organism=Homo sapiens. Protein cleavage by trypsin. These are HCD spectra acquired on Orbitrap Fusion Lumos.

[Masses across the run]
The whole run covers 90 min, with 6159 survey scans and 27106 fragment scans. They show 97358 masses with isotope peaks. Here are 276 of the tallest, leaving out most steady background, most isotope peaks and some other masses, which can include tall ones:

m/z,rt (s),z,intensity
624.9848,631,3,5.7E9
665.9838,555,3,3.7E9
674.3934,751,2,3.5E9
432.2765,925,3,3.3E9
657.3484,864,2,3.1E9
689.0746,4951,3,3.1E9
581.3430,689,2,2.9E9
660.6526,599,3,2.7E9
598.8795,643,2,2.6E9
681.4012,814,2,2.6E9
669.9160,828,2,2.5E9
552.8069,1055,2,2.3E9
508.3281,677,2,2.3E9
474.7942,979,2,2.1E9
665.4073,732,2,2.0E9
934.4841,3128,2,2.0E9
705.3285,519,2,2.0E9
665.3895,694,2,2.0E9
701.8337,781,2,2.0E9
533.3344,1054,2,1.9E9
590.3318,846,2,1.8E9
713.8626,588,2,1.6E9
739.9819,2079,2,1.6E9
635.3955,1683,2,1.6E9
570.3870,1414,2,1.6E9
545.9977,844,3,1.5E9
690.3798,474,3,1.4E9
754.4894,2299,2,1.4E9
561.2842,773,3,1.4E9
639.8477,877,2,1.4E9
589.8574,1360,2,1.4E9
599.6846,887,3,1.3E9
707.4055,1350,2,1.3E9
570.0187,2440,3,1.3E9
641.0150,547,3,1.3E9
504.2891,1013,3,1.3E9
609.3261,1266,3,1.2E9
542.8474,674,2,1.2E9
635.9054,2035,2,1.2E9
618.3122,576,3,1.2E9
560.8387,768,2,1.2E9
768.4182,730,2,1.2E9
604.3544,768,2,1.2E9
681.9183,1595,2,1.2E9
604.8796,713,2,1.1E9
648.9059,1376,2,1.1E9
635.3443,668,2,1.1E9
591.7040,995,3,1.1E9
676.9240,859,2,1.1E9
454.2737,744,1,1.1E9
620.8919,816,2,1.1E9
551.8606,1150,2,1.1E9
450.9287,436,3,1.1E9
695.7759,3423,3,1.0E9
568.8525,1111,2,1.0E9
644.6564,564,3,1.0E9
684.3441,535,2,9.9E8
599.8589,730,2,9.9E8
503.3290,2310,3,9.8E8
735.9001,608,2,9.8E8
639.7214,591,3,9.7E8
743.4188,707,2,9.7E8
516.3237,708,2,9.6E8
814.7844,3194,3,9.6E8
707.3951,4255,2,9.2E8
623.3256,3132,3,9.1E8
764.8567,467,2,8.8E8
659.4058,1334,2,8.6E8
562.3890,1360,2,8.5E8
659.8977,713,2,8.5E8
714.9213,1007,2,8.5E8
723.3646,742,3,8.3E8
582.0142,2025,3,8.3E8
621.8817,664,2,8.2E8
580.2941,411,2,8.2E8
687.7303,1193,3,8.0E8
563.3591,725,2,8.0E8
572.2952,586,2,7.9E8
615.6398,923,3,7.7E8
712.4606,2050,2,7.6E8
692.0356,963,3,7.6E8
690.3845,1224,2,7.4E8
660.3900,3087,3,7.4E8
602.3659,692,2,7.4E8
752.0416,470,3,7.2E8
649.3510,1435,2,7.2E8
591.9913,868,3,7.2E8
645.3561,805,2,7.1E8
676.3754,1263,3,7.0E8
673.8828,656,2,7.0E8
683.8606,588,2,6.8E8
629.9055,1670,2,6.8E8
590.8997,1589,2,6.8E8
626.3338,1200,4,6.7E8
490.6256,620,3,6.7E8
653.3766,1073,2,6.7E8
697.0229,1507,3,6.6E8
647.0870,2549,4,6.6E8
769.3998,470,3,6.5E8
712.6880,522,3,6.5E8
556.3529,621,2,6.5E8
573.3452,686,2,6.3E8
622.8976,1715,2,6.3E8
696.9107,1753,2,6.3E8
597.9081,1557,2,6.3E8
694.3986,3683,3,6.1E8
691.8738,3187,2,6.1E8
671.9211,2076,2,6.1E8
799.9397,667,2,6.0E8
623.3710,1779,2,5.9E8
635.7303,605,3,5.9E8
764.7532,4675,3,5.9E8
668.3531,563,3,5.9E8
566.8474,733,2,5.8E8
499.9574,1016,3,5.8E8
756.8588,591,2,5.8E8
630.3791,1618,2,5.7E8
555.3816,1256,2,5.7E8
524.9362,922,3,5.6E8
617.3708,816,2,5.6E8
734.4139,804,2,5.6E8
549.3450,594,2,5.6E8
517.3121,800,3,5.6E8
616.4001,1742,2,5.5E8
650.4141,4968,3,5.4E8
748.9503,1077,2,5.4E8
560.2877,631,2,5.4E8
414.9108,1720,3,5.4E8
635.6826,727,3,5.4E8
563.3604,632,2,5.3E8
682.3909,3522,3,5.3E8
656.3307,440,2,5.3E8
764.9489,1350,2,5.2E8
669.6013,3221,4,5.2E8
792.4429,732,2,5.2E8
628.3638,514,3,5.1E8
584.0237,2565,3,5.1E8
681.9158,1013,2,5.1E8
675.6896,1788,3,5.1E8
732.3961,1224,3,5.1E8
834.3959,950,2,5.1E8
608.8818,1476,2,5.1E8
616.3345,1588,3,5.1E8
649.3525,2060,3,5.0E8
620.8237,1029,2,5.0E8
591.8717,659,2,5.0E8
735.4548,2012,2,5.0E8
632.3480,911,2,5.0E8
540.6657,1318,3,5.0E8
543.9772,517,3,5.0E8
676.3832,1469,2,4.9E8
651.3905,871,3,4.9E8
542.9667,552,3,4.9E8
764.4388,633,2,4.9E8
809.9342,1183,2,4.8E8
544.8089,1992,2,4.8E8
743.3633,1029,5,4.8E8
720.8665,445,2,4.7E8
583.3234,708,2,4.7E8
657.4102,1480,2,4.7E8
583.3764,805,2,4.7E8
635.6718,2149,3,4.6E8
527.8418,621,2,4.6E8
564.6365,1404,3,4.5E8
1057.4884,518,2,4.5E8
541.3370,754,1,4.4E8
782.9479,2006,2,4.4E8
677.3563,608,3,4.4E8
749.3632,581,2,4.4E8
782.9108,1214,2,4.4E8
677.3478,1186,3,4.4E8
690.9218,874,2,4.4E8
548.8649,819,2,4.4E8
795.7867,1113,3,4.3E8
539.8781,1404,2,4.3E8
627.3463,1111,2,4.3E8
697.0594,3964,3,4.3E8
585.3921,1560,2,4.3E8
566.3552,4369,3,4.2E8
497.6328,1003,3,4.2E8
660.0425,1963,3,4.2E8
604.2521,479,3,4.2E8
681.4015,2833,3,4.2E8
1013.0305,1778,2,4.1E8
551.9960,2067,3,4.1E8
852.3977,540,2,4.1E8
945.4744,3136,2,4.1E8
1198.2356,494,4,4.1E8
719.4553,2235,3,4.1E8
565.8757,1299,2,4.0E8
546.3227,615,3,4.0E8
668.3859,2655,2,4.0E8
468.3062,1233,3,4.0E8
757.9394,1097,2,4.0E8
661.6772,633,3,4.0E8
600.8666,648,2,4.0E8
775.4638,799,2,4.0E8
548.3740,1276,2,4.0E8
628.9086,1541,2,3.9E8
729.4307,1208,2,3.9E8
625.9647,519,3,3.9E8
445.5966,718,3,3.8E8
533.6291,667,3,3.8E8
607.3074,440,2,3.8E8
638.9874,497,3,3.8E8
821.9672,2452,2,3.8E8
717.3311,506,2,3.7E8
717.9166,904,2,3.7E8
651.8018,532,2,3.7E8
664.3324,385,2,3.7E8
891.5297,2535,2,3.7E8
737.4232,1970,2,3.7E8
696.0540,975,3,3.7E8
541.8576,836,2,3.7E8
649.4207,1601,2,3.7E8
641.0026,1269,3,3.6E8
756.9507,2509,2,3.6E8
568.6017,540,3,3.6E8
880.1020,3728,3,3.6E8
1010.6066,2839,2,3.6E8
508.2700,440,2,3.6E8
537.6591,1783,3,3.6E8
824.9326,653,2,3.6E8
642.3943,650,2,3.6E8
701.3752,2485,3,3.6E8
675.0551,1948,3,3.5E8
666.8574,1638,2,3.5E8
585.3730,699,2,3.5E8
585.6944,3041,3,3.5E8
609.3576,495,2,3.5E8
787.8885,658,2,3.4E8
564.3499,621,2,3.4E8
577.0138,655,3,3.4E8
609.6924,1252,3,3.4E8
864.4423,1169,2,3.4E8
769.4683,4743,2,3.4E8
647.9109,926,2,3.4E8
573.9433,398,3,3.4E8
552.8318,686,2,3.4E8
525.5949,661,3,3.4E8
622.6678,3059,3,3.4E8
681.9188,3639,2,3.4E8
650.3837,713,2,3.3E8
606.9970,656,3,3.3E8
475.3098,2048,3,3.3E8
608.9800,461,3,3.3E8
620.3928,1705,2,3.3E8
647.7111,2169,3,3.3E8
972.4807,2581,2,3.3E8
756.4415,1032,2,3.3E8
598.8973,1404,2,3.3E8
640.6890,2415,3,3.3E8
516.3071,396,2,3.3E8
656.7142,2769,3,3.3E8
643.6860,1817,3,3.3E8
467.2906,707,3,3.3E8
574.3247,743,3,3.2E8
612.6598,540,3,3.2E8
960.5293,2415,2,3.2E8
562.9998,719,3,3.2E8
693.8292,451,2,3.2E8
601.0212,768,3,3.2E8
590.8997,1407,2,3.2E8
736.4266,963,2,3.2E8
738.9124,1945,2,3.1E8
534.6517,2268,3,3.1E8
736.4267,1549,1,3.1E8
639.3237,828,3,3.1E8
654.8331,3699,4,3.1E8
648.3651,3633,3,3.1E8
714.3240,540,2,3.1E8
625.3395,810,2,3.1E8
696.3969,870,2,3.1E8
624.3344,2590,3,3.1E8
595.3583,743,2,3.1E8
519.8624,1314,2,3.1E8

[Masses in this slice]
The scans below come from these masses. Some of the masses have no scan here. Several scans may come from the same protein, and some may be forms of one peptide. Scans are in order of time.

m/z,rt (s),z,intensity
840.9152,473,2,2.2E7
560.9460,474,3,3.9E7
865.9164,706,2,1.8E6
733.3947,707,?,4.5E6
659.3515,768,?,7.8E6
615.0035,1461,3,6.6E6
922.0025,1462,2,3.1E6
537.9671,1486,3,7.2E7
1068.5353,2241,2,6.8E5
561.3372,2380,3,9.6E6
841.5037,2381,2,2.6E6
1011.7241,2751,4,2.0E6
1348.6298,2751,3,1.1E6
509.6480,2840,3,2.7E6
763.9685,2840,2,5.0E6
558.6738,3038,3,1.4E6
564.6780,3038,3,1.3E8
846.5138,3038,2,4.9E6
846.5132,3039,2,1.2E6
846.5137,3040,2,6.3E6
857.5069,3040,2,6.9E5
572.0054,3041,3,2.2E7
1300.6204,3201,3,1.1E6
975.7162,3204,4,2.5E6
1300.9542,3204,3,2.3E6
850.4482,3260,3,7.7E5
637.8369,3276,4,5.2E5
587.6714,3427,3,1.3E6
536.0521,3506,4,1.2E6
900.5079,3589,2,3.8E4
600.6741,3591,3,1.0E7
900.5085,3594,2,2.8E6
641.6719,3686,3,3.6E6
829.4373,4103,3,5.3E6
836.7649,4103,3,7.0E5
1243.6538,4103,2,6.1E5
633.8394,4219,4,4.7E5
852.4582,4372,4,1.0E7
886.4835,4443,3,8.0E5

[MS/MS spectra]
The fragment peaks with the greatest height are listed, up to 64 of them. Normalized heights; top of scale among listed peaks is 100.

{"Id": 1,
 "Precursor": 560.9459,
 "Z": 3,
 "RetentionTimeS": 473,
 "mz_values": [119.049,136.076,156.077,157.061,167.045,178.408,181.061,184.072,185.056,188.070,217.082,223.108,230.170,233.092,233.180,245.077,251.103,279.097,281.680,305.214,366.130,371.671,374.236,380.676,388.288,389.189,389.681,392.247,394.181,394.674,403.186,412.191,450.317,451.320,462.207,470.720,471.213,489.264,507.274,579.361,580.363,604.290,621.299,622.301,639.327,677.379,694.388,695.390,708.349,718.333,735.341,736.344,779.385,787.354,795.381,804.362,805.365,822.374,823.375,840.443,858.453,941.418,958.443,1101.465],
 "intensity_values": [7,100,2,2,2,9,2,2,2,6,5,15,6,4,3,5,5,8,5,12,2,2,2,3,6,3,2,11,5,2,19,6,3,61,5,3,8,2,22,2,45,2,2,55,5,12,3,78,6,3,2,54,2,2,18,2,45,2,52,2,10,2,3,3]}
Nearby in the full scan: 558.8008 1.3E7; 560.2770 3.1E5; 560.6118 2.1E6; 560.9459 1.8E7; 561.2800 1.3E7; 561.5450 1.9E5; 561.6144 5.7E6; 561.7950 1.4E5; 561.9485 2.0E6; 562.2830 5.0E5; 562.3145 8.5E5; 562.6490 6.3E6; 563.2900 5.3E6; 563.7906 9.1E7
Best candidate: (tmtpro)-SDDNSYDEK(tmtpro) (confidence 99%)
Source protein: Serine--tRNA ligase, cytoplasmic (SARS1, P49591)
Peak annotations: {"136.076": "immonium Y", "217.082": "DE-CO internal", "223.108": "SY-CO internal", "233.092": "SY-H2O internal", "245.077": "DE internal", "251.103": "SY internal", "279.097": "YD internal", "281.680": "y2-H2O++", "305.214": "intact tag", "366.130": "SYD internal", "392.247": "b1", "451.320": "y1", "489.264": "b2-H2O", "507.274": "b2", "580.363": "y2", "604.290": "b3-H2O", "622.301": "b3", "677.379": "y3-H2O", "695.390": "y3", "708.349": "a4", "718.333": "b4-H2O", "736.344": "b4", "795.381": "a5", "805.365": "b5-H2O", "823.375": "b5", "840.443": "y4-H2O", "858.453": "y4", "1101.465": "b7"}

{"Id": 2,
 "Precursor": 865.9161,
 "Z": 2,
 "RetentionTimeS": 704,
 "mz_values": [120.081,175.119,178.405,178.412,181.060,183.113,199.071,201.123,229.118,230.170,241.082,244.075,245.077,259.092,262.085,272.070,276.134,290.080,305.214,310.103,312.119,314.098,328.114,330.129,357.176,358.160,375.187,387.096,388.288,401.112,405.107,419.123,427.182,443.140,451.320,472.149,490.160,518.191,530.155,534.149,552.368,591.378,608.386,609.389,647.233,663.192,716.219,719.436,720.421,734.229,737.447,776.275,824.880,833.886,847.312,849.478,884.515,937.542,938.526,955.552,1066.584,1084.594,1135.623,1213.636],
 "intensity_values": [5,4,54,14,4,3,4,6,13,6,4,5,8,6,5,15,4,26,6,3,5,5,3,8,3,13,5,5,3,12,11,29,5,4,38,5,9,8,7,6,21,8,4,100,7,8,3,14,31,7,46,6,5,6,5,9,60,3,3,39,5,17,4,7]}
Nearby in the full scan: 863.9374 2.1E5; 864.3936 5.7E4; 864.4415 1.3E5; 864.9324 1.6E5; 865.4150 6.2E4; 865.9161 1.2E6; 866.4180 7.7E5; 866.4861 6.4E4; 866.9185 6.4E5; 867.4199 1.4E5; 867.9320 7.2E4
Best candidate: LDEC(cam)EEAFQGTK(tmtpro) (confidence 99%)
Source protein: Proteasome activator complex subunit 3 (PSME3, P61289)
Peak annotations: {"120.081": "immonium F", "201.123": "a2", "229.118": "b2", "241.082": "EE-H2O internal", "245.077": "DE internal", "259.092": "EE internal", "262.085": "EC(cam)-CO internal", "272.070": "EC(cam)-H2O internal", "276.134": "FQ internal", "290.080": "EC(cam) internal", "305.214": "intact tag", "312.119": "EEA-H2O internal", "330.129": "EEA internal", "358.160": "b3", "387.096": "DEC(cam)-H2O internal", "401.112": "EC(cam)E-H2O internal", "405.107": "DEC(cam) internal", "419.123": "EC(cam)E internal", "451.320": "y1", "490.160": "C(cam)EEA internal", "518.191": "b4", "534.149": "DEC(cam)E internal", "552.368": "y2", "591.378": "y3-H2O", "609.389": "y3", "647.233": "b5", "719.436": "y4-H2O", "720.421": "y4-NH3", "737.447": "y4", "776.275": "b6", "847.312": "b7", "884.515": "y5", "937.542": "y6-H2O", "938.526": "y6-NH3", "955.552": "y6", "1066.584": "y7-H2O", "1084.594": "y7", "1213.636": "y8"}

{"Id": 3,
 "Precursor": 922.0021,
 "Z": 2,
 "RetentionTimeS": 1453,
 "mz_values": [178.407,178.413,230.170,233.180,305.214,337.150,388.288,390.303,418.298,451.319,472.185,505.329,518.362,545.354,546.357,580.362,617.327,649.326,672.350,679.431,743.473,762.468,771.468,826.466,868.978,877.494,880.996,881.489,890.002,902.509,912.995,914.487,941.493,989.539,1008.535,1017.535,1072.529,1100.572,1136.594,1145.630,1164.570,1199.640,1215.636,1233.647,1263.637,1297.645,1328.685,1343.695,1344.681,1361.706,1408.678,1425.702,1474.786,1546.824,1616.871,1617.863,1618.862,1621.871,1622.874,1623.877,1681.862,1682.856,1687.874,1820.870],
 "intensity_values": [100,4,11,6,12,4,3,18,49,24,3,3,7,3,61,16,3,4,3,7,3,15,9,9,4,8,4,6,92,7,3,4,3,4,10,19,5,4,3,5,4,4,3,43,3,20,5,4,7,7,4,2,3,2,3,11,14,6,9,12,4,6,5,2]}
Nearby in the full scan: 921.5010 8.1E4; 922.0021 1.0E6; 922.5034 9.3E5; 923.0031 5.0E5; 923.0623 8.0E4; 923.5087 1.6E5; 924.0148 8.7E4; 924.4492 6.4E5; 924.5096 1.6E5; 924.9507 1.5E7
Best candidate: (tmtpro)-IQPQMDM(ox)VEK(tmtpro) (confidence 99%)
Source protein: Ketosamine-3-kinase (FN3KRP, Q9HA64)
Peak annotations: {"305.214": "intact tag", "390.303": "a1", "418.298": "b1", "451.319": "y1", "472.185": "PQMD internal", "518.362": "a2", "546.357": "b2", "580.362": "y2", "617.327": "y8-CH4SO++", "649.326": "y8++", "679.431": "y3", "743.473": "a4", "762.468": "y4-CH4SO", "771.468": "b4", "826.466": "y4", "877.494": "y5-CH4SO", "890.002": "prec-CH4SO++", "902.509": "b5", "912.995": "prec-H2O++", "941.493": "y5", "989.539": "a6", "1008.535": "y6-CH4SO", "1017.535": "b6", "1072.529": "y6", "1100.572": "b7-CH4SO", "1136.594": "y7-CH4SO", "1164.570": "b7", "1199.640": "b8-CH4SO", "1233.647": "y8-CH4SO", "1263.637": "b8", "1297.645": "y8", "1328.685": "b9-CH4SO", "1361.706": "y9-CH4SO", "1408.678": "y9-NH3", "1425.702": "y9"}

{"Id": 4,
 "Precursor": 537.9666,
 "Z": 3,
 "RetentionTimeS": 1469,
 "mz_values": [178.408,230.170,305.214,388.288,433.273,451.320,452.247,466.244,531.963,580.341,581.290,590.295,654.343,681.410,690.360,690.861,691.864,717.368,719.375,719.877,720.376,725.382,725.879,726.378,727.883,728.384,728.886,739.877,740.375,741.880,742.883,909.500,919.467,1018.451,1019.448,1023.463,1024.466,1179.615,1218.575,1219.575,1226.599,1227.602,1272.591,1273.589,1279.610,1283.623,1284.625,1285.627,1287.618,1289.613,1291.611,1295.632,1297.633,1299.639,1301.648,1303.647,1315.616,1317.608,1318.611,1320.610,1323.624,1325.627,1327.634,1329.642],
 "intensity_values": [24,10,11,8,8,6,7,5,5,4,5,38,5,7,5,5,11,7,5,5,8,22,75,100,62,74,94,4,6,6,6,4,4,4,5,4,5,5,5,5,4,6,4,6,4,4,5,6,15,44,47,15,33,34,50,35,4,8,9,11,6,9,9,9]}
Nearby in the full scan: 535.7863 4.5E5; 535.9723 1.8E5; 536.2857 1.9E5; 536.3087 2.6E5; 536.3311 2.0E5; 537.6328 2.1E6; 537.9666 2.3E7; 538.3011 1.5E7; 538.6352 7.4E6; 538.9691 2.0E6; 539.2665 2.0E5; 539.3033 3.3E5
Best candidate: (tmtpro)-QFLSETEK(tmtpro) + a sodium ion in place of a proton (+21.982 Da) (site open) (confidence 35%)
Source protein: Ubiquitin carboxyl-terminal hydrolase isozyme L1 (UCHL1, P09936), if the peptide is right
Peak annotations: {"305.214": "intact tag", "433.273": "b1", "451.320": "y1", "531.963": "prec-H2O+++", "580.341": "b2", "681.410": "y3", "919.467": "y5", "1179.615": "y7"}

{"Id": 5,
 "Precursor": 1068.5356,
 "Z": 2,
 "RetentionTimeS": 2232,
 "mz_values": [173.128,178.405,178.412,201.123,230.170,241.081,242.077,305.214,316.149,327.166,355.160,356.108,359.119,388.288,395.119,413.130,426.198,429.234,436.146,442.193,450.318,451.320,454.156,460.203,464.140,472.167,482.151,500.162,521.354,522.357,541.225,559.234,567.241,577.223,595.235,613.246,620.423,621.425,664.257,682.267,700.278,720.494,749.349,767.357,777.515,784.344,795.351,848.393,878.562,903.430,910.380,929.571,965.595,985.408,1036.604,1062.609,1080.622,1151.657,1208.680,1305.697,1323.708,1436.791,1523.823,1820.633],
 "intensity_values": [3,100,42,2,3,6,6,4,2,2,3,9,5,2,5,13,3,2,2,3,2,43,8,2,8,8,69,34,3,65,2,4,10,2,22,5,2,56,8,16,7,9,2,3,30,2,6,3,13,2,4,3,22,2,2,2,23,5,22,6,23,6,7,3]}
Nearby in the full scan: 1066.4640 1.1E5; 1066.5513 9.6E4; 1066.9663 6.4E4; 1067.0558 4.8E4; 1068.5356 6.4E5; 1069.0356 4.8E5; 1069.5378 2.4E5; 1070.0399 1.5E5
Best candidate: no reliable match

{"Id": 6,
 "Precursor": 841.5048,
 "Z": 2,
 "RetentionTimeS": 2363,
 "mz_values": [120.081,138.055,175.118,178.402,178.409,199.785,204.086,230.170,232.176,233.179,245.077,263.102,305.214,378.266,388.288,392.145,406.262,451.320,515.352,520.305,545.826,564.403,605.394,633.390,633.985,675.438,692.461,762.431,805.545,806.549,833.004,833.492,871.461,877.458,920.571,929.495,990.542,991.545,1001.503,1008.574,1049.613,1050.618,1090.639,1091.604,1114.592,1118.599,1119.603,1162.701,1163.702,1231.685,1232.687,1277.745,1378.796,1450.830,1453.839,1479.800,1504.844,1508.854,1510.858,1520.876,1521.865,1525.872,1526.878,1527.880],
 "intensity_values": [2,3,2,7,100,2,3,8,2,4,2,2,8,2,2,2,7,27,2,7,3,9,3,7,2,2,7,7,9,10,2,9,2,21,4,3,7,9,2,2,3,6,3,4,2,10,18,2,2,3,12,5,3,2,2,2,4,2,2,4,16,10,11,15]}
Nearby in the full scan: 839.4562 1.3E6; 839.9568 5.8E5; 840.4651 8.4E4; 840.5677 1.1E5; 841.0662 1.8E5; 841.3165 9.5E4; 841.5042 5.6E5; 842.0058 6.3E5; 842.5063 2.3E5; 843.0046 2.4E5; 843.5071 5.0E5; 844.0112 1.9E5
Best candidate: (tmtpro)-TNIEDLQIK(tmtpro) (confidence 99%)
Source protein: Lysine-specific demethylase RSBN1L (RSBN1L, Q6PCB5)
Peak annotations: {"305.214": "intact tag", "378.266": "a1", "406.262": "b1", "451.320": "y1", "520.305": "b2", "564.403": "y2", "605.394": "a3", "633.390": "b3", "675.438": "y3-NH3", "692.461": "y3", "762.431": "b4", "805.545": "y4", "877.458": "b5", "920.571": "y5", "990.542": "b6", "1049.613": "y6", "1118.599": "b7", "1162.701": "y7", "1163.702": "y7 iso1", "1231.685": "b8"}

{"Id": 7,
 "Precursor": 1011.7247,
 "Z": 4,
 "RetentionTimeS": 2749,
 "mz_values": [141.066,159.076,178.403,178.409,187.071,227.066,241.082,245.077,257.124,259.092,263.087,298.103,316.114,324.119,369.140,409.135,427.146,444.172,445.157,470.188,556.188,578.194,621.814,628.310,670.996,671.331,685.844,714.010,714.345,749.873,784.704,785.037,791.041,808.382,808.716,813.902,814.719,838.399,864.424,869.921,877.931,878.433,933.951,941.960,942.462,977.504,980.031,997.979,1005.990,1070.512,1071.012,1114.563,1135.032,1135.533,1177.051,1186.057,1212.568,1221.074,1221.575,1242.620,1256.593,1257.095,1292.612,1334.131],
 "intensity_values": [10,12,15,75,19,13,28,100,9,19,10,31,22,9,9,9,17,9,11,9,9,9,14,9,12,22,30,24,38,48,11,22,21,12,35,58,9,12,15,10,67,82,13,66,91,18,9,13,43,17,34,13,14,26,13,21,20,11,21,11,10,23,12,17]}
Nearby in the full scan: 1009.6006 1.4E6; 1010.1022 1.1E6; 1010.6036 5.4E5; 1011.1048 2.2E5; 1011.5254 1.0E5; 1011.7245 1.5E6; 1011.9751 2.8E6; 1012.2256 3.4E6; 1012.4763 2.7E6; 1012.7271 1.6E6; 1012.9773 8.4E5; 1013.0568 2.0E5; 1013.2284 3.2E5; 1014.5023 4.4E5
Best candidate: (tmtpro)-AAC(cam)EQLHQQQQQQQEETAAATLLLQGEEEGEED (confidence 99%)
Source protein: Transcriptional activator protein Pur-alpha (PURA, Q00577)
Peak annotations: {"245.077": "y2-H2O", "263.087": "y2", "298.103": "GEE-H2O internal", "316.114": "GEE internal", "444.172": "QGEE internal", "445.157": "GEEE internal", "578.194": "y5", "621.814": "b8++", "685.844": "b9++", "749.873": "b10++", "813.902": "b11++", "864.424": "b5", "877.931": "b12++", "878.433": "b12++ iso1", "941.960": "b13++", "942.462": "b13++ iso1", "977.504": "b6", "1005.990": "b14++", "1070.512": "b15++", "1071.012": "b15++ iso1", "1114.563": "b7", "1135.032": "b16++", "1135.533": "b16++ iso1", "1177.051": "b17-NH3++", "1212.568": "b18-NH3++", "1221.074": "b18++", "1221.575": "b18++ iso1", "1242.620": "b8", "1256.593": "b19++", "1257.095": "b19++ iso1", "1334.131": "b21-NH3++"}

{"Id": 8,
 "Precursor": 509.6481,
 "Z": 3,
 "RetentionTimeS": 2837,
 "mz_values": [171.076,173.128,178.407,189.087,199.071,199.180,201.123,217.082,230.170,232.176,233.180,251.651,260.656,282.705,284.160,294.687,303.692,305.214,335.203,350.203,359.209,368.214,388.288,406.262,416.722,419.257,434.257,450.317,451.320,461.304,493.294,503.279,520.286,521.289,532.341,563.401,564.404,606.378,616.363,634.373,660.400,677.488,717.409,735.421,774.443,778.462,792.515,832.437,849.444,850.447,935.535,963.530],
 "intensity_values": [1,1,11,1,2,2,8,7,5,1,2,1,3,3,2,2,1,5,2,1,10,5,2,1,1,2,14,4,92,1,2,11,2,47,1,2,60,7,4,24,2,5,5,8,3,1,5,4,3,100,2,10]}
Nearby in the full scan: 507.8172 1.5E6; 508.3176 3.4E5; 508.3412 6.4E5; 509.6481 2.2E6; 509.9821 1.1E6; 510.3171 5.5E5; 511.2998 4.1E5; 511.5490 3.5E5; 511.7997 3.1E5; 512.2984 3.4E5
Best candidate: (tmtpro)-ESITDIIK(tmtpro) (confidence 99%)
Source protein: Pre-mRNA-splicing factor 18 (PRPF18, Q99633)
Peak annotations: {"173.128": "SI-CO internal", "189.087": "TD-CO internal", "199.071": "TD-H2O internal", "201.123": "SI internal", "217.082": "TD internal", "282.705": "y2++", "305.214": "intact tag", "406.262": "a1", "434.257": "b1", "451.320": "y1", "493.294": "a2", "503.279": "b2-H2O", "521.289": "b2", "564.404": "y2", "606.378": "a3", "616.363": "b3-H2O", "634.373": "b3", "677.488": "y3", "717.409": "b4-H2O", "735.421": "b4", "792.515": "y4", "832.437": "b5-H2O", "850.447": "b5", "935.535": "a6", "963.530": "b6"}

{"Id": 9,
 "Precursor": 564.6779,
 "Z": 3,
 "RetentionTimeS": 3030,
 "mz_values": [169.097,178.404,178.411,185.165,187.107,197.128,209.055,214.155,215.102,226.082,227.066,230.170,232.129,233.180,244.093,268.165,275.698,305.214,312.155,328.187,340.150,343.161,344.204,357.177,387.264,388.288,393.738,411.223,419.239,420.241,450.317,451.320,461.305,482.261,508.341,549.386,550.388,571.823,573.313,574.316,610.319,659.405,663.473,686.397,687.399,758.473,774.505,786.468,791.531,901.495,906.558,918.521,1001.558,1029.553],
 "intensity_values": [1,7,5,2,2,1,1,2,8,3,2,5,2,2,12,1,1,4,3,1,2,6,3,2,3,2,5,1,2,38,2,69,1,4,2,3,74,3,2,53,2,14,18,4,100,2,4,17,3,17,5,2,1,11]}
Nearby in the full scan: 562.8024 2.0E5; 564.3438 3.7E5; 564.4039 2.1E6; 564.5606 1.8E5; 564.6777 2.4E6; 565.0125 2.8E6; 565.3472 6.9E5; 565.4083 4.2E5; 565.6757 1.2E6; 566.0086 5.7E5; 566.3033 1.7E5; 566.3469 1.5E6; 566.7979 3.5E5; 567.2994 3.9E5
Best candidate: (tmtpro)-DPGLVDQLVK(tmtpro) (confidence 99%)
Source protein: Serine--tRNA ligase, cytoplasmic (SARS1, P49591)
Peak annotations: {"187.107": "VD-CO internal", "215.102": "VD internal", "244.093": "DQ internal", "268.165": "PGL internal", "275.698": "y2++", "305.214": "intact tag", "328.187": "LVD internal", "343.161": "VDQ internal", "357.177": "DQL internal", "420.241": "b1", "451.320": "y1", "482.261": "PGLVD internal", "550.388": "y2", "574.316": "b3", "610.319": "PGLVDQ internal", "659.405": "a4", "663.473": "y3", "687.399": "b4", "758.473": "a5", "774.505": "y4-NH3", "786.468": "b5", "791.531": "y4", "901.495": "b6", "906.558": "y5", "1001.558": "a7", "1029.553": "b7"}

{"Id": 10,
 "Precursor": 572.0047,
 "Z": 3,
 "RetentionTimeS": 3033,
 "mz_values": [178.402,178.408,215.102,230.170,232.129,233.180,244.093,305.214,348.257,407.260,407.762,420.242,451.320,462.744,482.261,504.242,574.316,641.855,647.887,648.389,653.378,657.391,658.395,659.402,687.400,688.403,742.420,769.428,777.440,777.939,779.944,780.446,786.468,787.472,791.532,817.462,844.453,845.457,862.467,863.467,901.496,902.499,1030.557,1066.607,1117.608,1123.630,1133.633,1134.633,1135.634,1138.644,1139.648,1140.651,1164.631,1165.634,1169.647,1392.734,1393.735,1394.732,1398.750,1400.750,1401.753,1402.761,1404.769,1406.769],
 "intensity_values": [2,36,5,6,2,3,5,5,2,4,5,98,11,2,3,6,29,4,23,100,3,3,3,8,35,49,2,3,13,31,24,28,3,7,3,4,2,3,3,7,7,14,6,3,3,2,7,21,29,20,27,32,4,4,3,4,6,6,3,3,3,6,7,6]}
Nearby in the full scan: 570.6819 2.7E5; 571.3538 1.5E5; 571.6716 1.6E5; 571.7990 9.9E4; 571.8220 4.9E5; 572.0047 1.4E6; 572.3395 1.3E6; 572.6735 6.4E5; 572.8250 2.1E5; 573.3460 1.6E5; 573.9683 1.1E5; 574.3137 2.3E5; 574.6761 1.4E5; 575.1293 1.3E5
Compared with scan 9, the neutral mass is about 21.98 Da heavier. The peaks in common include that scan's b1, b3, b4, b5, y1 and y4.
Best candidate: (tmtpro)-DPGLVDQLVK(tmtpro) and a sodium ion in place of a proton (+21.982 Da), position not fixed by the fragments (confidence 90%)
Source protein: Serine--tRNA ligase, cytoplasmic (SARS1, P49591)
Peak annotations: {"305.214": "intact tag", "420.242": "b1", "451.320": "y1", "504.242": "PGLVD(na) internal", "574.316": "b3", "647.887": "y9++", "659.402": "a4", "687.400": "b4", "786.468": "b5", "791.532": "y4"}

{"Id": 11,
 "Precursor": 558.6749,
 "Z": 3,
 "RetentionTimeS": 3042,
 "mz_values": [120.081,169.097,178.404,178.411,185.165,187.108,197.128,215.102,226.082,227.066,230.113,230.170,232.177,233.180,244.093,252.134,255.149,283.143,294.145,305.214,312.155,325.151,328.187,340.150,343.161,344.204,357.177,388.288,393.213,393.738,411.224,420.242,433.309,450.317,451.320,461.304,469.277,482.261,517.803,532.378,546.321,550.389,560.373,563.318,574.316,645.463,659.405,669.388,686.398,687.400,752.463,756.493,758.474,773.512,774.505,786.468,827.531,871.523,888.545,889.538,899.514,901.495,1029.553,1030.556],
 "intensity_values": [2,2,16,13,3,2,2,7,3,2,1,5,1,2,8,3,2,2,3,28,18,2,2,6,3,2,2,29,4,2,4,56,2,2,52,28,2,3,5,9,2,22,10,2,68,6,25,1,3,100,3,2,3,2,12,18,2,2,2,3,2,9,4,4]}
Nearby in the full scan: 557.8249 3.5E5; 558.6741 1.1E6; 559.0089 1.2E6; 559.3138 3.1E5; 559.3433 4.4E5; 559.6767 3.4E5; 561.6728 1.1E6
Best candidate: no confident match

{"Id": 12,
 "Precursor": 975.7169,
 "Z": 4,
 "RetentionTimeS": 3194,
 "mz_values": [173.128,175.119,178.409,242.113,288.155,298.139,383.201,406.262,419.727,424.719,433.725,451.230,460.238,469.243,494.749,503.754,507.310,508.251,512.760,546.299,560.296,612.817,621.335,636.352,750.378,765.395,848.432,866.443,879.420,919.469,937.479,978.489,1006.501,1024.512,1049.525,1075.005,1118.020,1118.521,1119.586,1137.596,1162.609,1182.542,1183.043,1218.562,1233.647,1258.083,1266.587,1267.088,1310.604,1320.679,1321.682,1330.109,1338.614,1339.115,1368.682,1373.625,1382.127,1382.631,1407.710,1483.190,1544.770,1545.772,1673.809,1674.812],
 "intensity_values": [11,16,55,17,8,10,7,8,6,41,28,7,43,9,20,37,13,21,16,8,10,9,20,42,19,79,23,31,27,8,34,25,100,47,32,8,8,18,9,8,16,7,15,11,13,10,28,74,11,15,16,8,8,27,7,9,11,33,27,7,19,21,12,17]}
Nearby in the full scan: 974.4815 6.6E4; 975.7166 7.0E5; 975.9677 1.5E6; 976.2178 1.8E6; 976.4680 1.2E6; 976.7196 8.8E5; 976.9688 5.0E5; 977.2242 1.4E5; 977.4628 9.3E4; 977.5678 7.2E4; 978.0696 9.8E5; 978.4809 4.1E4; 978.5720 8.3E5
Best candidate: (tmtpro)-TTEETASISGSPAESSC(cam)QVEHSSALAVEELGFER (confidence 99%)
Source protein: Ubiquitin carboxyl-terminal hydrolase MINDY-3 (MINDY3, Q9H8M7)
Peak annotations: {"175.119": "y1", "242.113": "GSP internal", "288.155": "SIS internal", "298.139": "PAE internal", "406.262": "b1", "451.230": "y3", "507.310": "b2", "508.251": "y4", "621.335": "y5", "636.352": "b3", "750.378": "y6", "765.395": "b4", "848.432": "b5-H2O", "866.443": "b5", "879.420": "y7", "919.469": "b6-H2O", "937.479": "b6", "978.489": "y8", "1006.501": "b7-H2O", "1024.512": "b7", "1049.525": "y9", "1118.020": "y20++", "1118.521": "y20++ iso1", "1119.586": "b8-H2O", "1137.596": "b8", "1162.609": "y10", "1182.542": "y21++", "1183.043": "y21++ iso1", "1233.647": "y11", "1258.083": "y23-NH3++", "1266.587": "y23++", "1267.088": "y23++ iso1", "1320.679": "y12", "1321.682": "y12 iso1", "1330.109": "y25-NH3++", "1338.614": "y25++", "1368.682": "b11", "1373.625": "y26-NH3++", "1382.127": "y26++", "1382.631": "y26++ iso1", "1407.710": "y13", "1544.770": "y14", "1545.772": "y14 iso1", "1673.809": "y15", "1674.812": "y15 iso1"}

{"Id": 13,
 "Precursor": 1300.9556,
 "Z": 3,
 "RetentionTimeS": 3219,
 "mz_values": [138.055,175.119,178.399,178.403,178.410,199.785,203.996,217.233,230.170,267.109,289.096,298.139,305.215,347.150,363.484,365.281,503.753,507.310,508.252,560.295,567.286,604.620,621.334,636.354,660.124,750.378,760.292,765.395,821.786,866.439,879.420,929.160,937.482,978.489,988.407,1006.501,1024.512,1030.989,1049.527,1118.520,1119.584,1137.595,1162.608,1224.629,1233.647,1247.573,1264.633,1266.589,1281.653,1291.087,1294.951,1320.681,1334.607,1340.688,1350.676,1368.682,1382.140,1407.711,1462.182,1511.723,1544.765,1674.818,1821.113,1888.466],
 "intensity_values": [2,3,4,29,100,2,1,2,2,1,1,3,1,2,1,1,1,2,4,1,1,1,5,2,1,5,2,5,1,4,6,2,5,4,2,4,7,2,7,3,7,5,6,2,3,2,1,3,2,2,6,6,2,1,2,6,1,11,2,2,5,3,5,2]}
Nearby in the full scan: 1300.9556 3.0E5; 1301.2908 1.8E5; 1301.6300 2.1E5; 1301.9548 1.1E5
Best candidate: (tmtpro)-TTEETASISGSPAESSC(cam)QVEHSSALAVEELGFER at M+1 (confidence 99%)
Source protein: Ubiquitin carboxyl-terminal hydrolase MINDY-3 (MINDY3, Q9H8M7)
Peak annotations: {"175.119": "y1", "267.109": "EH internal", "289.096": "C(cam)Q internal", "298.139": "PAE internal", "305.215": "intact tag", "507.310": "b2", "508.252": "y4", "621.334": "y5", "636.354": "b3", "750.378": "y6", "765.395": "b4", "866.439": "b5", "879.420": "y7", "937.482": "b6", "978.489": "y8", "1006.501": "b7-H2O", "1024.512": "b7", "1030.989": "y18++", "1049.527": "y9", "1119.584": "b8-H2O", "1137.595": "b8", "1162.608": "y10", "1224.629": "b9", "1233.647": "y11", "1266.589": "y23++", "1281.653": "b10", "1294.951": "prec-NH3+++", "1320.681": "y12", "1340.688": "a11", "1350.676": "b11-H2O", "1368.682": "b11", "1382.140": "y26++", "1407.711": "y13", "1544.765": "y14"}

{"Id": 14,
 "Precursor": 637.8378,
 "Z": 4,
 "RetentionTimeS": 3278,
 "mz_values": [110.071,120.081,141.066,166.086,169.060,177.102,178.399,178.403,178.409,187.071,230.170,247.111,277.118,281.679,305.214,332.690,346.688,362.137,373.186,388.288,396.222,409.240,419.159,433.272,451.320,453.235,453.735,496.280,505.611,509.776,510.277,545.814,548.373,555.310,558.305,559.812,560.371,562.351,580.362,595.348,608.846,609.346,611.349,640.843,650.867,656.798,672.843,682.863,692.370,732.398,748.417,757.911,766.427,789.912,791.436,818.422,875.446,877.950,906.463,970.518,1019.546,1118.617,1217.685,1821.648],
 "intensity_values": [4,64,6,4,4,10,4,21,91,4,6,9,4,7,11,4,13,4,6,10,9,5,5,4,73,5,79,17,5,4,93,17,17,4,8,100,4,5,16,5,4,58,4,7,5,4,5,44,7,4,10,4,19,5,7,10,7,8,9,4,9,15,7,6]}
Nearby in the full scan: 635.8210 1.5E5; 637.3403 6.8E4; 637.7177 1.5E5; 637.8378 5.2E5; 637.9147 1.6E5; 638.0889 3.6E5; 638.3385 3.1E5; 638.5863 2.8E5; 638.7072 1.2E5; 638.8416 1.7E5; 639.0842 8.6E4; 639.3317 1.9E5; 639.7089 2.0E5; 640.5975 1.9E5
Best candidate: (tmtpro)-YSHVDLVVM(ox)VDGFEGEK(tmtpro) (confidence 99%)
Source protein: Serine--tRNA ligase, cytoplasmic (SARS1, P49591)
Peak annotations: {"110.071": "immonium H", "120.081": "immonium F", "169.060": "EG-H2O internal", "187.071": "EG internal", "247.111": "VM(ox) internal", "277.118": "FE internal", "281.679": "y2-H2O++", "305.214": "intact tag", "346.688": "b3++", "362.137": "M(ox)VD internal", "396.222": "b4++", "419.159": "M(ox)VDG internal", "451.320": "y1", "453.735": "b5++", "510.277": "b6++", "555.310": "b2", "559.812": "b7++", "562.351": "y2-H2O", "580.362": "y2", "609.346": "b8++", "682.863": "b9++", "692.370": "b3", "732.398": "b10++", "748.417": "y4-H2O", "766.427": "y4", "789.912": "b11++", "791.436": "b4", "818.422": "b12++", "906.463": "b5", "970.518": "y6", "1019.546": "b6", "1118.617": "b7", "1217.685": "b8"}

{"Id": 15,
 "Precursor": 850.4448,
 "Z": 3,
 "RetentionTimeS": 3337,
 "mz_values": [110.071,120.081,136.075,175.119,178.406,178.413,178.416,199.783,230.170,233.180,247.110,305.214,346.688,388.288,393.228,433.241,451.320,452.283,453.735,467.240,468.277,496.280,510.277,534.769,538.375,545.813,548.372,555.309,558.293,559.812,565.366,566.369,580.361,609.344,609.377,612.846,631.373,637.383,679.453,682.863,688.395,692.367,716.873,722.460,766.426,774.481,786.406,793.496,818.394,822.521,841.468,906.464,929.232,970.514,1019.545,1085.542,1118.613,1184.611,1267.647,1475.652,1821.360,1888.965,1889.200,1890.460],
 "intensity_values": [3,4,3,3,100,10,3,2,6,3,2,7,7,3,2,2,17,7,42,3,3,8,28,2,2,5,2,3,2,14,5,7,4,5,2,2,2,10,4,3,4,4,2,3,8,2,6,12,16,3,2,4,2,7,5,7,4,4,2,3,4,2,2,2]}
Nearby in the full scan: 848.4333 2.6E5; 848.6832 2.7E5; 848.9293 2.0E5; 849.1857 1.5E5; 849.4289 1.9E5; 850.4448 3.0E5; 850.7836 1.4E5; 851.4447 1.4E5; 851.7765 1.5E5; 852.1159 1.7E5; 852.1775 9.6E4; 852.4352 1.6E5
Best candidate: (tmtpro)-YSHVDLVVM(ox)VDGFEGEK(tmtpro) at M+1 (confidence 99%)
Source protein: Serine--tRNA ligase, cytoplasmic (SARS1, P49591)
Peak annotations: {"110.071": "immonium H", "120.081": "immonium F", "136.075": "immonium Y", "247.110": "VM(ox) internal", "305.214": "intact tag", "346.688": "b3++", "451.320": "y1", "453.735": "b5++", "468.277": "b1", "510.277": "b6++", "555.309": "b2", "559.812": "b7++", "580.361": "y2", "609.344": "b8++", "637.383": "y3", "682.863": "b9++", "692.367": "b3", "766.426": "y4", "906.464": "b5", "970.514": "y6", "1019.545": "b6", "1085.542": "y7", "1118.613": "b7", "1184.611": "y8", "1267.647": "y9-CH4SO"}

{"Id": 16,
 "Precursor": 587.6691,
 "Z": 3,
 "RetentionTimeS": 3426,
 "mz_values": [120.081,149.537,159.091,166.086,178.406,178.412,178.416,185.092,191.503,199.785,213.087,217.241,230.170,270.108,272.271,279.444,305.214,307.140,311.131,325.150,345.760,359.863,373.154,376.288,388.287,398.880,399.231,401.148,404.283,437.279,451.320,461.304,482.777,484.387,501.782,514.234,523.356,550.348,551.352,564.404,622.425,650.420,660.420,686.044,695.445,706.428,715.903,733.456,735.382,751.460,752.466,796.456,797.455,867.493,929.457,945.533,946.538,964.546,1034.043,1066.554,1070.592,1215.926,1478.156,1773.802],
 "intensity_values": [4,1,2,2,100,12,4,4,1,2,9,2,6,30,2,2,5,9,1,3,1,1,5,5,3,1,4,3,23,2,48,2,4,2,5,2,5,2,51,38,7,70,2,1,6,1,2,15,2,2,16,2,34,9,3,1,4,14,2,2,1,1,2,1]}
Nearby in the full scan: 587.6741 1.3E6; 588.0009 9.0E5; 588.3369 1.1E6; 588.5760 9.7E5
Best candidate: (tmtpro)-VFVM(ox)PN(deam)GMLK(tmtpro) (confidence 99%)
Source protein: Proteasome activator complex subunit 3 (PSME3, P61289)
Peak annotations: {"120.081": "immonium F", "185.092": "PN(deam)-CO internal", "213.087": "PN(deam) internal", "270.108": "PN(deam)G internal", "305.214": "intact tag", "376.288": "a1", "401.148": "PN(deam)GM internal", "404.283": "b1", "451.320": "y1", "482.777": "y6++", "514.234": "PN(deam)GML internal", "523.356": "a2", "551.352": "b2", "564.404": "y2", "622.425": "a3", "650.420": "b3", "695.445": "y3", "733.456": "b4-CH4SO", "752.466": "y4", "797.455": "b4", "867.493": "y5", "945.533": "b6-CH4SO", "964.546": "y6", "1066.554": "b7"}

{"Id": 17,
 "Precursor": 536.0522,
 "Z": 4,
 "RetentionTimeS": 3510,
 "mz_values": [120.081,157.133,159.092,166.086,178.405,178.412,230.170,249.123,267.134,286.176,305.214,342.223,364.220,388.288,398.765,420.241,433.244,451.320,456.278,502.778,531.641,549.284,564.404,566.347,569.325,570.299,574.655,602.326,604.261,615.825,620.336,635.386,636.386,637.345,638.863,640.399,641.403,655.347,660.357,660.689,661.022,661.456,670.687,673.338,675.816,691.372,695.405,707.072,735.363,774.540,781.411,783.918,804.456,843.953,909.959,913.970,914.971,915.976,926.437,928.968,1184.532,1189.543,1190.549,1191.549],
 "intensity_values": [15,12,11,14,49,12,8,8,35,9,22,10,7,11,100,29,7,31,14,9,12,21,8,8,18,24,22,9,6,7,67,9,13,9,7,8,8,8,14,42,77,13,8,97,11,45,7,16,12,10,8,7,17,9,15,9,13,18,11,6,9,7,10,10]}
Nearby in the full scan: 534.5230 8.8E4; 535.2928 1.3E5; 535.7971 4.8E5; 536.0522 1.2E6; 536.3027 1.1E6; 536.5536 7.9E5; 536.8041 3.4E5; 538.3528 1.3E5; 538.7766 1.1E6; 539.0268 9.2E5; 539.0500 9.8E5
Best candidate: (tmtpro)-DEWLRPEDLPIK(tmtpro) with a sodium ion in place of a proton (+21.982 Da) (unlocalised) (confidence 90%)
Source protein: Serine--tRNA ligase, cytoplasmic (SARS1, P49591)
Peak annotations: {"159.092": "immonium W", "305.214": "intact tag", "420.241": "b1", "451.320": "y1", "456.278": "y5++", "502.778": "b5++", "531.641": "y10+++", "549.284": "b2", "564.404": "y2", "569.325": "y7++", "574.655": "y11+++", "615.825": "b7++", "638.863": "y8-NH3++", "661.456": "y3", "675.816": "b8-NH3++", "695.405": "y9-NH3++", "735.363": "b3", "774.540": "y4"}

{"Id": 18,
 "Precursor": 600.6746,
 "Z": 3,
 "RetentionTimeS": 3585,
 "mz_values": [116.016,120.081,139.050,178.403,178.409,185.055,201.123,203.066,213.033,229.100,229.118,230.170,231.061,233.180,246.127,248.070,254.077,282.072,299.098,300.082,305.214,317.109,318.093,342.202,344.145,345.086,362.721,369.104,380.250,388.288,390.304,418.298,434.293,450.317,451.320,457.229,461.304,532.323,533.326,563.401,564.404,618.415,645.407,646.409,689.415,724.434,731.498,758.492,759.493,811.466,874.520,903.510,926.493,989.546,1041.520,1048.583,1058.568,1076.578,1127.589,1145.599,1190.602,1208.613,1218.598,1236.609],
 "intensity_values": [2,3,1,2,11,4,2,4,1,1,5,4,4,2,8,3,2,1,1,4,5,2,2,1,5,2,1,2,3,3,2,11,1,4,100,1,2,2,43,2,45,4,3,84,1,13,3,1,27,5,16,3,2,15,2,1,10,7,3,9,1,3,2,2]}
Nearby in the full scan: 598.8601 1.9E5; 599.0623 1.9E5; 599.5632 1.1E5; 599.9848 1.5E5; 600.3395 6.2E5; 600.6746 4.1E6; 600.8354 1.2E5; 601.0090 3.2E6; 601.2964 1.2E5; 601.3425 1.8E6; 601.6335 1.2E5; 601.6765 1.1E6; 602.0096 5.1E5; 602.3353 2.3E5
Best candidate: (tmtpro)-IDLLDDSC(cam)IK(tmtpro) (confidence 99%)
Source protein: Ras-related protein Rab-23 (RAB23, Q9ULC3)
Peak annotations: {"185.055": "DS-H2O internal", "201.123": "DL-CO internal", "203.066": "DS internal", "229.118": "DL internal", "231.061": "DD internal", "248.070": "SC(cam) internal", "300.082": "DDS-H2O internal", "305.214": "intact tag", "318.093": "DDS internal", "342.202": "DLL internal", "344.145": "LDD internal", "362.721": "y3++", "390.304": "a1", "418.298": "b1", "434.293": "y1-NH3", "451.320": "y1", "457.229": "DLLD internal", "533.326": "b2", "564.404": "y2", "618.415": "a3", "646.409": "b3", "724.434": "y3", "731.498": "a4", "759.493": "b4", "811.466": "y4", "874.520": "b5", "926.493": "y5", "989.546": "b6", "1041.520": "y6", "1048.583": "a7", "1058.568": "b7-H2O", "1076.578": "b7", "1208.613": "a8", "1218.598": "b8-H2O", "1236.609": "b8"}

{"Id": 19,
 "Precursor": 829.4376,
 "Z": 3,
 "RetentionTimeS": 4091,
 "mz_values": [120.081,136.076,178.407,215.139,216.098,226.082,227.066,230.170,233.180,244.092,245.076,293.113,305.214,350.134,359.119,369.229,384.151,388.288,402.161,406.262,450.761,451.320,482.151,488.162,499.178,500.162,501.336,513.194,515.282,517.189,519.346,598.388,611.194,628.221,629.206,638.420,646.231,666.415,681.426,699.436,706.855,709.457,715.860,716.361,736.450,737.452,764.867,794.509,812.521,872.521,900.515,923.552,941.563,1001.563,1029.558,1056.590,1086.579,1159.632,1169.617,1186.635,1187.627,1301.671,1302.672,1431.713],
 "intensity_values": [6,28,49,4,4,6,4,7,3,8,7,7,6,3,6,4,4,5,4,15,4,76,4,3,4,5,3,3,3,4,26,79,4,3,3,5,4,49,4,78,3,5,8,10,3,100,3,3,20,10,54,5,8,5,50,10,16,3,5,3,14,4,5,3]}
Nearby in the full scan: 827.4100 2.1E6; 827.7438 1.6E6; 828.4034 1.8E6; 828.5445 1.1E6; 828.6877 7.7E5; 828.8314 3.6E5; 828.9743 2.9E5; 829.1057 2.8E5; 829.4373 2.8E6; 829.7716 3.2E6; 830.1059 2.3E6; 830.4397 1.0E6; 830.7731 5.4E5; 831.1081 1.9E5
Best candidate: (tmtpro)-TLFAYEGTNEDELTFK(tmtpro) (confidence 99%)
Source protein: CD2-associated protein (CD2AP, Q9Y5K6)
Peak annotations: {"120.081": "immonium F", "136.076": "immonium Y", "215.139": "LT internal", "216.098": "TN internal", "226.082": "NE-H2O internal", "227.066": "ED-H2O internal", "244.092": "NE internal", "245.076": "ED internal", "293.113": "YE internal", "305.214": "intact tag", "350.134": "YEG internal", "359.119": "NED internal", "402.161": "EGTN internal", "406.262": "b1", "451.320": "y1", "488.162": "NEDE internal", "501.336": "b2-H2O", "519.346": "b2", "598.388": "y2", "638.420": "a3", "666.415": "b3", "681.426": "y3-H2O", "699.436": "y3", "709.457": "a4", "737.452": "b4", "794.509": "y4-H2O", "812.521": "y4", "872.521": "a5", "900.515": "b5", "923.552": "y5-H2O", "941.563": "y5", "1001.563": "a6", "1029.558": "b6", "1056.590": "y6", "1086.579": "b7", "1159.632": "a8", "1169.617": "b8-H2O", "1187.627": "b8", "1301.671": "b9", "1302.672": "b9 iso1"}

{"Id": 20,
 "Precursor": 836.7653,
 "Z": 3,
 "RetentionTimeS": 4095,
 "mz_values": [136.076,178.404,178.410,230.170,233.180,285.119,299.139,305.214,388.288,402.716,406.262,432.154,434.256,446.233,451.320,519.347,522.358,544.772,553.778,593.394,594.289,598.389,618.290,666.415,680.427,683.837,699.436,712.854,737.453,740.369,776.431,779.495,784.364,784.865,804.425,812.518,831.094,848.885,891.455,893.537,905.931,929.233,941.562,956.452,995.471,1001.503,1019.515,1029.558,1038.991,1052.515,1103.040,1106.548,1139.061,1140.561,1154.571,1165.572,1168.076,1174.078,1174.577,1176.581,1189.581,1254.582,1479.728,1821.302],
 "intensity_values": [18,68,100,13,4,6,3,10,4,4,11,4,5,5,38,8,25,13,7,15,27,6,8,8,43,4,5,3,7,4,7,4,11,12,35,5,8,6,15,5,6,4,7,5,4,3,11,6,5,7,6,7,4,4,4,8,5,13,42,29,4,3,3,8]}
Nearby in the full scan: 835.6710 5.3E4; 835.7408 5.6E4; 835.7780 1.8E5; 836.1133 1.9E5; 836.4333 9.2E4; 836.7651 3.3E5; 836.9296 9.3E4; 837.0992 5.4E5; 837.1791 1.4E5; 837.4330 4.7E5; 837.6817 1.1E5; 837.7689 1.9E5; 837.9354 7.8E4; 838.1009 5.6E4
Relative to scan 19, the neutral mass is about 21.98 Da heavier. Shared peaks include that scan's b3, b4, b6, y1, y2, y3, y4 and y5.
Best candidate: (tmtpro)-TLFAYEGTNEDELTFK(tmtpro) + a sodium ion in place of a proton (+21.982 Da) (site open) (confidence 90%)
Source protein: CD2-associated protein (CD2AP, Q9Y5K6)
Peak annotations: {"136.076": "immonium Y", "305.214": "intact tag", "406.262": "b1", "451.320": "y1", "519.347": "b2", "598.389": "y2", "666.415": "b3", "699.436": "y3", "737.453": "b4", "740.369": "y10++", "812.518": "y4", "831.094": "prec-NH3+++", "941.562": "y5", "995.471": "y14++", "1029.558": "b6", "1479.728": "y10"}

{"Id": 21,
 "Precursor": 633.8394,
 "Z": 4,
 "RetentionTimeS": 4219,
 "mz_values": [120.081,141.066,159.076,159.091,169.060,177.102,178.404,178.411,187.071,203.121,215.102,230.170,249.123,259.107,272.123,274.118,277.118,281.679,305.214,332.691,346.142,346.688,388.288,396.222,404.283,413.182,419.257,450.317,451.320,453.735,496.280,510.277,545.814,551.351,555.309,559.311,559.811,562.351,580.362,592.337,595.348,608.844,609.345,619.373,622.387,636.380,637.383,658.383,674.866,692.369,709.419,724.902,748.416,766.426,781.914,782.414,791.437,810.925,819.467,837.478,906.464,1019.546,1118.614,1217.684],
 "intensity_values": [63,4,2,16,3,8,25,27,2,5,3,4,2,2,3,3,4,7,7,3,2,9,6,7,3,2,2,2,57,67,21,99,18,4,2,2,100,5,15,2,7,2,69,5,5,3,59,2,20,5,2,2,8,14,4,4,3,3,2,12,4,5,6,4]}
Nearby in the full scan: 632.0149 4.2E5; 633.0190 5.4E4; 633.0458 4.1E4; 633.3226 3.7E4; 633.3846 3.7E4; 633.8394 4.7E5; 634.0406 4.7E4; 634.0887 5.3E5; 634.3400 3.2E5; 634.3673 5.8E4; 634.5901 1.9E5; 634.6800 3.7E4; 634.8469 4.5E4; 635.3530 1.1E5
Relative to scan 14, this peptide measures about 15.99 Da lighter. The peaks in common include that scan's b6++, b7, b7++, b8, b8++, y1, y2 and y4. Moved by the same mass, divided by the ion's charge: that scan's b9++ to 674.866, b11++ to 781.914.
Best candidate: (tmtpro)-YSHVDLVVMVDGFEGEK(tmtpro) (confidence 99%)
Source protein: Serine--tRNA ligase, cytoplasmic (SARS1, P49591)
Peak annotations: {"120.081": "immonium F", "159.076": "EG-CO internal", "169.060": "EG-H2O internal", "187.071": "EG internal", "215.102": "VD internal", "249.123": "FE-CO internal", "259.107": "FE-H2O internal", "272.123": "VDG internal", "277.118": "FE internal", "281.679": "y2-H2O++", "305.214": "intact tag", "346.142": "MVD internal", "346.688": "b3++", "396.222": "b4++", "451.320": "y1", "453.735": "b5++", "510.277": "b6++", "555.309": "b2", "559.811": "b7++", "562.351": "y2-H2O", "580.362": "y2", "609.345": "b8++", "619.373": "y3-H2O", "637.383": "y3", "674.866": "b9++", "692.369": "b3", "748.416": "y4-H2O", "766.426": "y4", "781.914": "b11++", "782.414": "b11++ iso1", "791.437": "b4", "906.464": "b5", "1019.546": "b6", "1118.614": "b7", "1217.684": "b8"}

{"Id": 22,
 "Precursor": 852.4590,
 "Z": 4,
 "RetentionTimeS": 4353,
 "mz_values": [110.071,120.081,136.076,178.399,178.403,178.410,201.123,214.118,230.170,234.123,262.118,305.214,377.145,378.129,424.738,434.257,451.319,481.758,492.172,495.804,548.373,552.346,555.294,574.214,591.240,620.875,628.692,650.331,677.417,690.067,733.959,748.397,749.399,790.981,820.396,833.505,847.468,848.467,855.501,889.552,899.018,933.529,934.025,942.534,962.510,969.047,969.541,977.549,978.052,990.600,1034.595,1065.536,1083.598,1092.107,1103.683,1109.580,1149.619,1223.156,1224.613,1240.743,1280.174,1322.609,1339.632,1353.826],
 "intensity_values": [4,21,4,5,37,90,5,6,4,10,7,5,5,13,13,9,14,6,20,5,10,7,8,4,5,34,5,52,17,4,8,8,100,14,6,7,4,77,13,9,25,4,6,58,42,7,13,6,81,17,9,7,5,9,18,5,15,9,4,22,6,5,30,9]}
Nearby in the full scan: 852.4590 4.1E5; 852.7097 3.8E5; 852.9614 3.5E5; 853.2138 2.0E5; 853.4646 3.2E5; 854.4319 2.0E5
Best candidate: (tmtpro)-ETDVVNFDDIASSENLLHLTANRPK(tmtpro) (confidence 99%)
Source protein: CD2-associated protein (CD2AP, Q9Y5K6)
Peak annotations: {"110.071": "immonium H", "120.081": "immonium F", "214.118": "VN internal", "234.123": "NF-CO internal", "262.118": "NF internal", "305.214": "intact tag", "377.145": "NFD internal", "378.129": "FDD internal", "434.257": "b1", "451.319": "y1", "492.172": "NFDD internal", "495.804": "y6++", "548.373": "y2", "552.346": "y7++", "620.875": "y8++", "628.692": "y14+++", "650.331": "b3", "677.417": "y9++", "690.067": "y16+++", "733.959": "y10++", "749.399": "b4", "790.981": "y11++", "848.467": "b5", "855.501": "y12++", "889.552": "y5", "899.018": "y13++", "933.529": "y14-H2O++", "934.025": "y14-NH3++", "942.534": "y14++", "962.510": "b6", "969.047": "y15-H2O++", "969.541": "y15-NH3++", "978.052": "y15++", "990.600": "y6", "1034.595": "y16++", "1083.598": "y17-NH3++", "1092.107": "y17++", "1103.683": "y7", "1109.580": "b7", "1149.619": "y18++", "1223.156": "y19++", "1224.613": "b8", "1240.743": "y8", "1280.174": "y20++", "1322.609": "b9-NH3", "1339.632": "b9", "1353.826": "y9"}

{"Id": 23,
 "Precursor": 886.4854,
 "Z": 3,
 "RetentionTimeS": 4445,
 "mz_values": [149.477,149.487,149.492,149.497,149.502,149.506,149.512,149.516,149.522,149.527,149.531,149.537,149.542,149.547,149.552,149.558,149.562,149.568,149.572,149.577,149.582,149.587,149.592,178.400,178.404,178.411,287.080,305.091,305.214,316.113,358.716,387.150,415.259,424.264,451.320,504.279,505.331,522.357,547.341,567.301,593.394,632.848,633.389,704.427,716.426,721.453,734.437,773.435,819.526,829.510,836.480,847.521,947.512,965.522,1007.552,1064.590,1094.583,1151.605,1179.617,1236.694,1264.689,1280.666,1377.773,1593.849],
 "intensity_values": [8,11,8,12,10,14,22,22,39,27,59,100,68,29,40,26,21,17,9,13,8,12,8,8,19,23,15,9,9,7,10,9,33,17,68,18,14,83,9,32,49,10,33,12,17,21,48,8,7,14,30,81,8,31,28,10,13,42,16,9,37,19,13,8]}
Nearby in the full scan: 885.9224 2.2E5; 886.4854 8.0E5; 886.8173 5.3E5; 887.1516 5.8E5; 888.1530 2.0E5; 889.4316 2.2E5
Best candidate: (tmtpro)-SIQTIC(cam)SGLLTDVEDQAAK(tmtpro) (confidence 99%)
Source protein: Lysine-specific demethylase RSBN1L (RSBN1L, Q6PCB5)
Peak annotations: {"287.080": "C(cam)SG-H2O internal", "305.091": "C(cam)SG internal", "305.214": "intact tag", "451.320": "y1", "505.331": "b2", "522.357": "y2", "593.394": "y3", "633.389": "b3", "704.427": "y4-NH3", "716.426": "b4-H2O", "721.453": "y4", "734.437": "b4", "819.526": "a5", "829.510": "b5-H2O", "836.480": "y5", "847.521": "b5", "947.512": "y6-H2O", "965.522": "y6", "1007.552": "b6", "1064.590": "y7", "1094.583": "b7", "1151.605": "b8", "1179.617": "y8", "1236.694": "a9", "1264.689": "b9", "1280.666": "y9", "1377.773": "b10", "1593.849": "b12"}

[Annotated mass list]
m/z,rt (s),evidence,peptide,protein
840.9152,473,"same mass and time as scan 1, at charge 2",(tmtpro)-SDDNSYDEK(tmtpro),SARS1
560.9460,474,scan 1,(tmtpro)-SDDNSYDEK(tmtpro),SARS1
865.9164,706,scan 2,LDEC(cam)EEAFQGTK(tmtpro),PSME3
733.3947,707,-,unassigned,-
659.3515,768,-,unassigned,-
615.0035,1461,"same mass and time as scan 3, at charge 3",(tmtpro)-IQPQMDM(ox)VEK(tmtpro),FN3KRP
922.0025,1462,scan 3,(tmtpro)-IQPQMDM(ox)VEK(tmtpro),FN3KRP
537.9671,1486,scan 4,"(tmtpro)-QFLSETEK(tmtpro) plus a sodium ion in place of a proton (+21.982 Da), site not determined (only a guess)","UCHL1, if the peptide is right"
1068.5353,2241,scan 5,unassigned,-
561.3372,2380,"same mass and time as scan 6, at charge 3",(tmtpro)-TNIEDLQIK(tmtpro),RSBN1L
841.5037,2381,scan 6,(tmtpro)-TNIEDLQIK(tmtpro),RSBN1L
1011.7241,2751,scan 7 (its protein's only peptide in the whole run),(tmtpro)-AAC(cam)EQLHQQQQQQQEETAAATLLLQGEEEGEED,PURA (rests on one peptide)
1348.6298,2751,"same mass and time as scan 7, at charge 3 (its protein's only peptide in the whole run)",(tmtpro)-AAC(cam)EQLHQQQQQQQEETAAATLLLQGEEEGEED,PURA (rests on one peptide)
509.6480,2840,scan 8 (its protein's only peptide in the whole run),(tmtpro)-ESITDIIK(tmtpro),PRPF18 (rests on one peptide)
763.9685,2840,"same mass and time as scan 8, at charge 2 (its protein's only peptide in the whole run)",(tmtpro)-ESITDIIK(tmtpro),PRPF18 (rests on one peptide)
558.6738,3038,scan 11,unassigned,-
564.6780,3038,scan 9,(tmtpro)-DPGLVDQLVK(tmtpro),SARS1
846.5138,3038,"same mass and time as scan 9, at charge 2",(tmtpro)-DPGLVDQLVK(tmtpro),SARS1
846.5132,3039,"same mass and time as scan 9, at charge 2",(tmtpro)-DPGLVDQLVK(tmtpro),SARS1
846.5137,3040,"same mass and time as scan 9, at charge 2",(tmtpro)-DPGLVDQLVK(tmtpro),SARS1
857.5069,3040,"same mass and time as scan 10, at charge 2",(tmtpro)-DPGLVDQLVK(tmtpro) with a sodium ion in place of a proton (+21.982 Da); the site is not settled,SARS1
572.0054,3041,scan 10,"(tmtpro)-DPGLVDQLVK(tmtpro), carrying a sodium ion in place of a proton (+21.982 Da) at an undetermined site",SARS1
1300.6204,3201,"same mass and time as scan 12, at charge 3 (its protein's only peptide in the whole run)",(tmtpro)-TTEETASISGSPAESSC(cam)QVEHSSALAVEELGFER,MINDY3 (rests on one peptide)
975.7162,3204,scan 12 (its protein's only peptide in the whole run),(tmtpro)-TTEETASISGSPAESSC(cam)QVEHSSALAVEELGFER,MINDY3 (rests on one peptide)
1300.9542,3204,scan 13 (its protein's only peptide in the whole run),(tmtpro)-TTEETASISGSPAESSC(cam)QVEHSSALAVEELGFER at M+1,MINDY3 (rests on one peptide)
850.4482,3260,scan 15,(tmtpro)-YSHVDLVVM(ox)VDGFEGEK(tmtpro) at M+1,SARS1
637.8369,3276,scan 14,(tmtpro)-YSHVDLVVM(ox)VDGFEGEK(tmtpro),SARS1
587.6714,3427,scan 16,(tmtpro)-VFVM(ox)PN(deam)GMLK(tmtpro),PSME3
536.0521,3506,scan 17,"(tmtpro)-DEWLRPEDLPIK(tmtpro) and a sodium ion in place of a proton (+21.982 Da), position not fixed by the fragments",SARS1
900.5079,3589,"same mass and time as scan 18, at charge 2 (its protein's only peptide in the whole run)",(tmtpro)-IDLLDDSC(cam)IK(tmtpro),RAB23 (rests on one peptide)
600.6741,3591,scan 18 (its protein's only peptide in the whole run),(tmtpro)-IDLLDDSC(cam)IK(tmtpro),RAB23 (rests on one peptide)
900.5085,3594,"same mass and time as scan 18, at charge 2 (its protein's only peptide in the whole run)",(tmtpro)-IDLLDDSC(cam)IK(tmtpro),RAB23 (rests on one peptide)
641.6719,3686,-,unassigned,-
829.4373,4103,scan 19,(tmtpro)-TLFAYEGTNEDELTFK(tmtpro),CD2AP
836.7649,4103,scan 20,(tmtpro)-TLFAYEGTNEDELTFK(tmtpro) with a sodium ion in place of a proton (+21.982 Da); the site is not settled,CD2AP
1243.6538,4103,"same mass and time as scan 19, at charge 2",(tmtpro)-TLFAYEGTNEDELTFK(tmtpro),CD2AP
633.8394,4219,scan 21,(tmtpro)-YSHVDLVVMVDGFEGEK(tmtpro),SARS1
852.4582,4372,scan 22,(tmtpro)-ETDVVNFDDIASSENLLHLTANRPK(tmtpro),CD2AP
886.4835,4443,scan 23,(tmtpro)-SIQTIC(cam)SGLLTDVEDQAAK(tmtpro),RSBN1L

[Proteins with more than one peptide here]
- Scans 1, 9, 10, 14, 15, 17 and 21: 4 peptides of Serine--tRNA ligase, cytoplasmic (SARS1, P49591). These scans cover residues 29-38, 168-184, 258-266 and 282-293 of its 514 residues.
- Scans 2 and 16: 2 peptides of Proteasome activator complex subunit 3 (PSME3, P61289). These scans cover residues 89-110 of its 254 residues.
- Scans 6 and 23: 2 peptides of Lysine-specific demethylase RSBN1L (RSBN1L, Q6PCB5). These scans cover residues 242-250 and 275-293 of its 846 residues.
- Scans 19, 20 and 22: 2 peptides of CD2-associated protein (CD2AP, Q9Y5K6). These scans cover residues 276-291 and 471-495 of its 639 residues.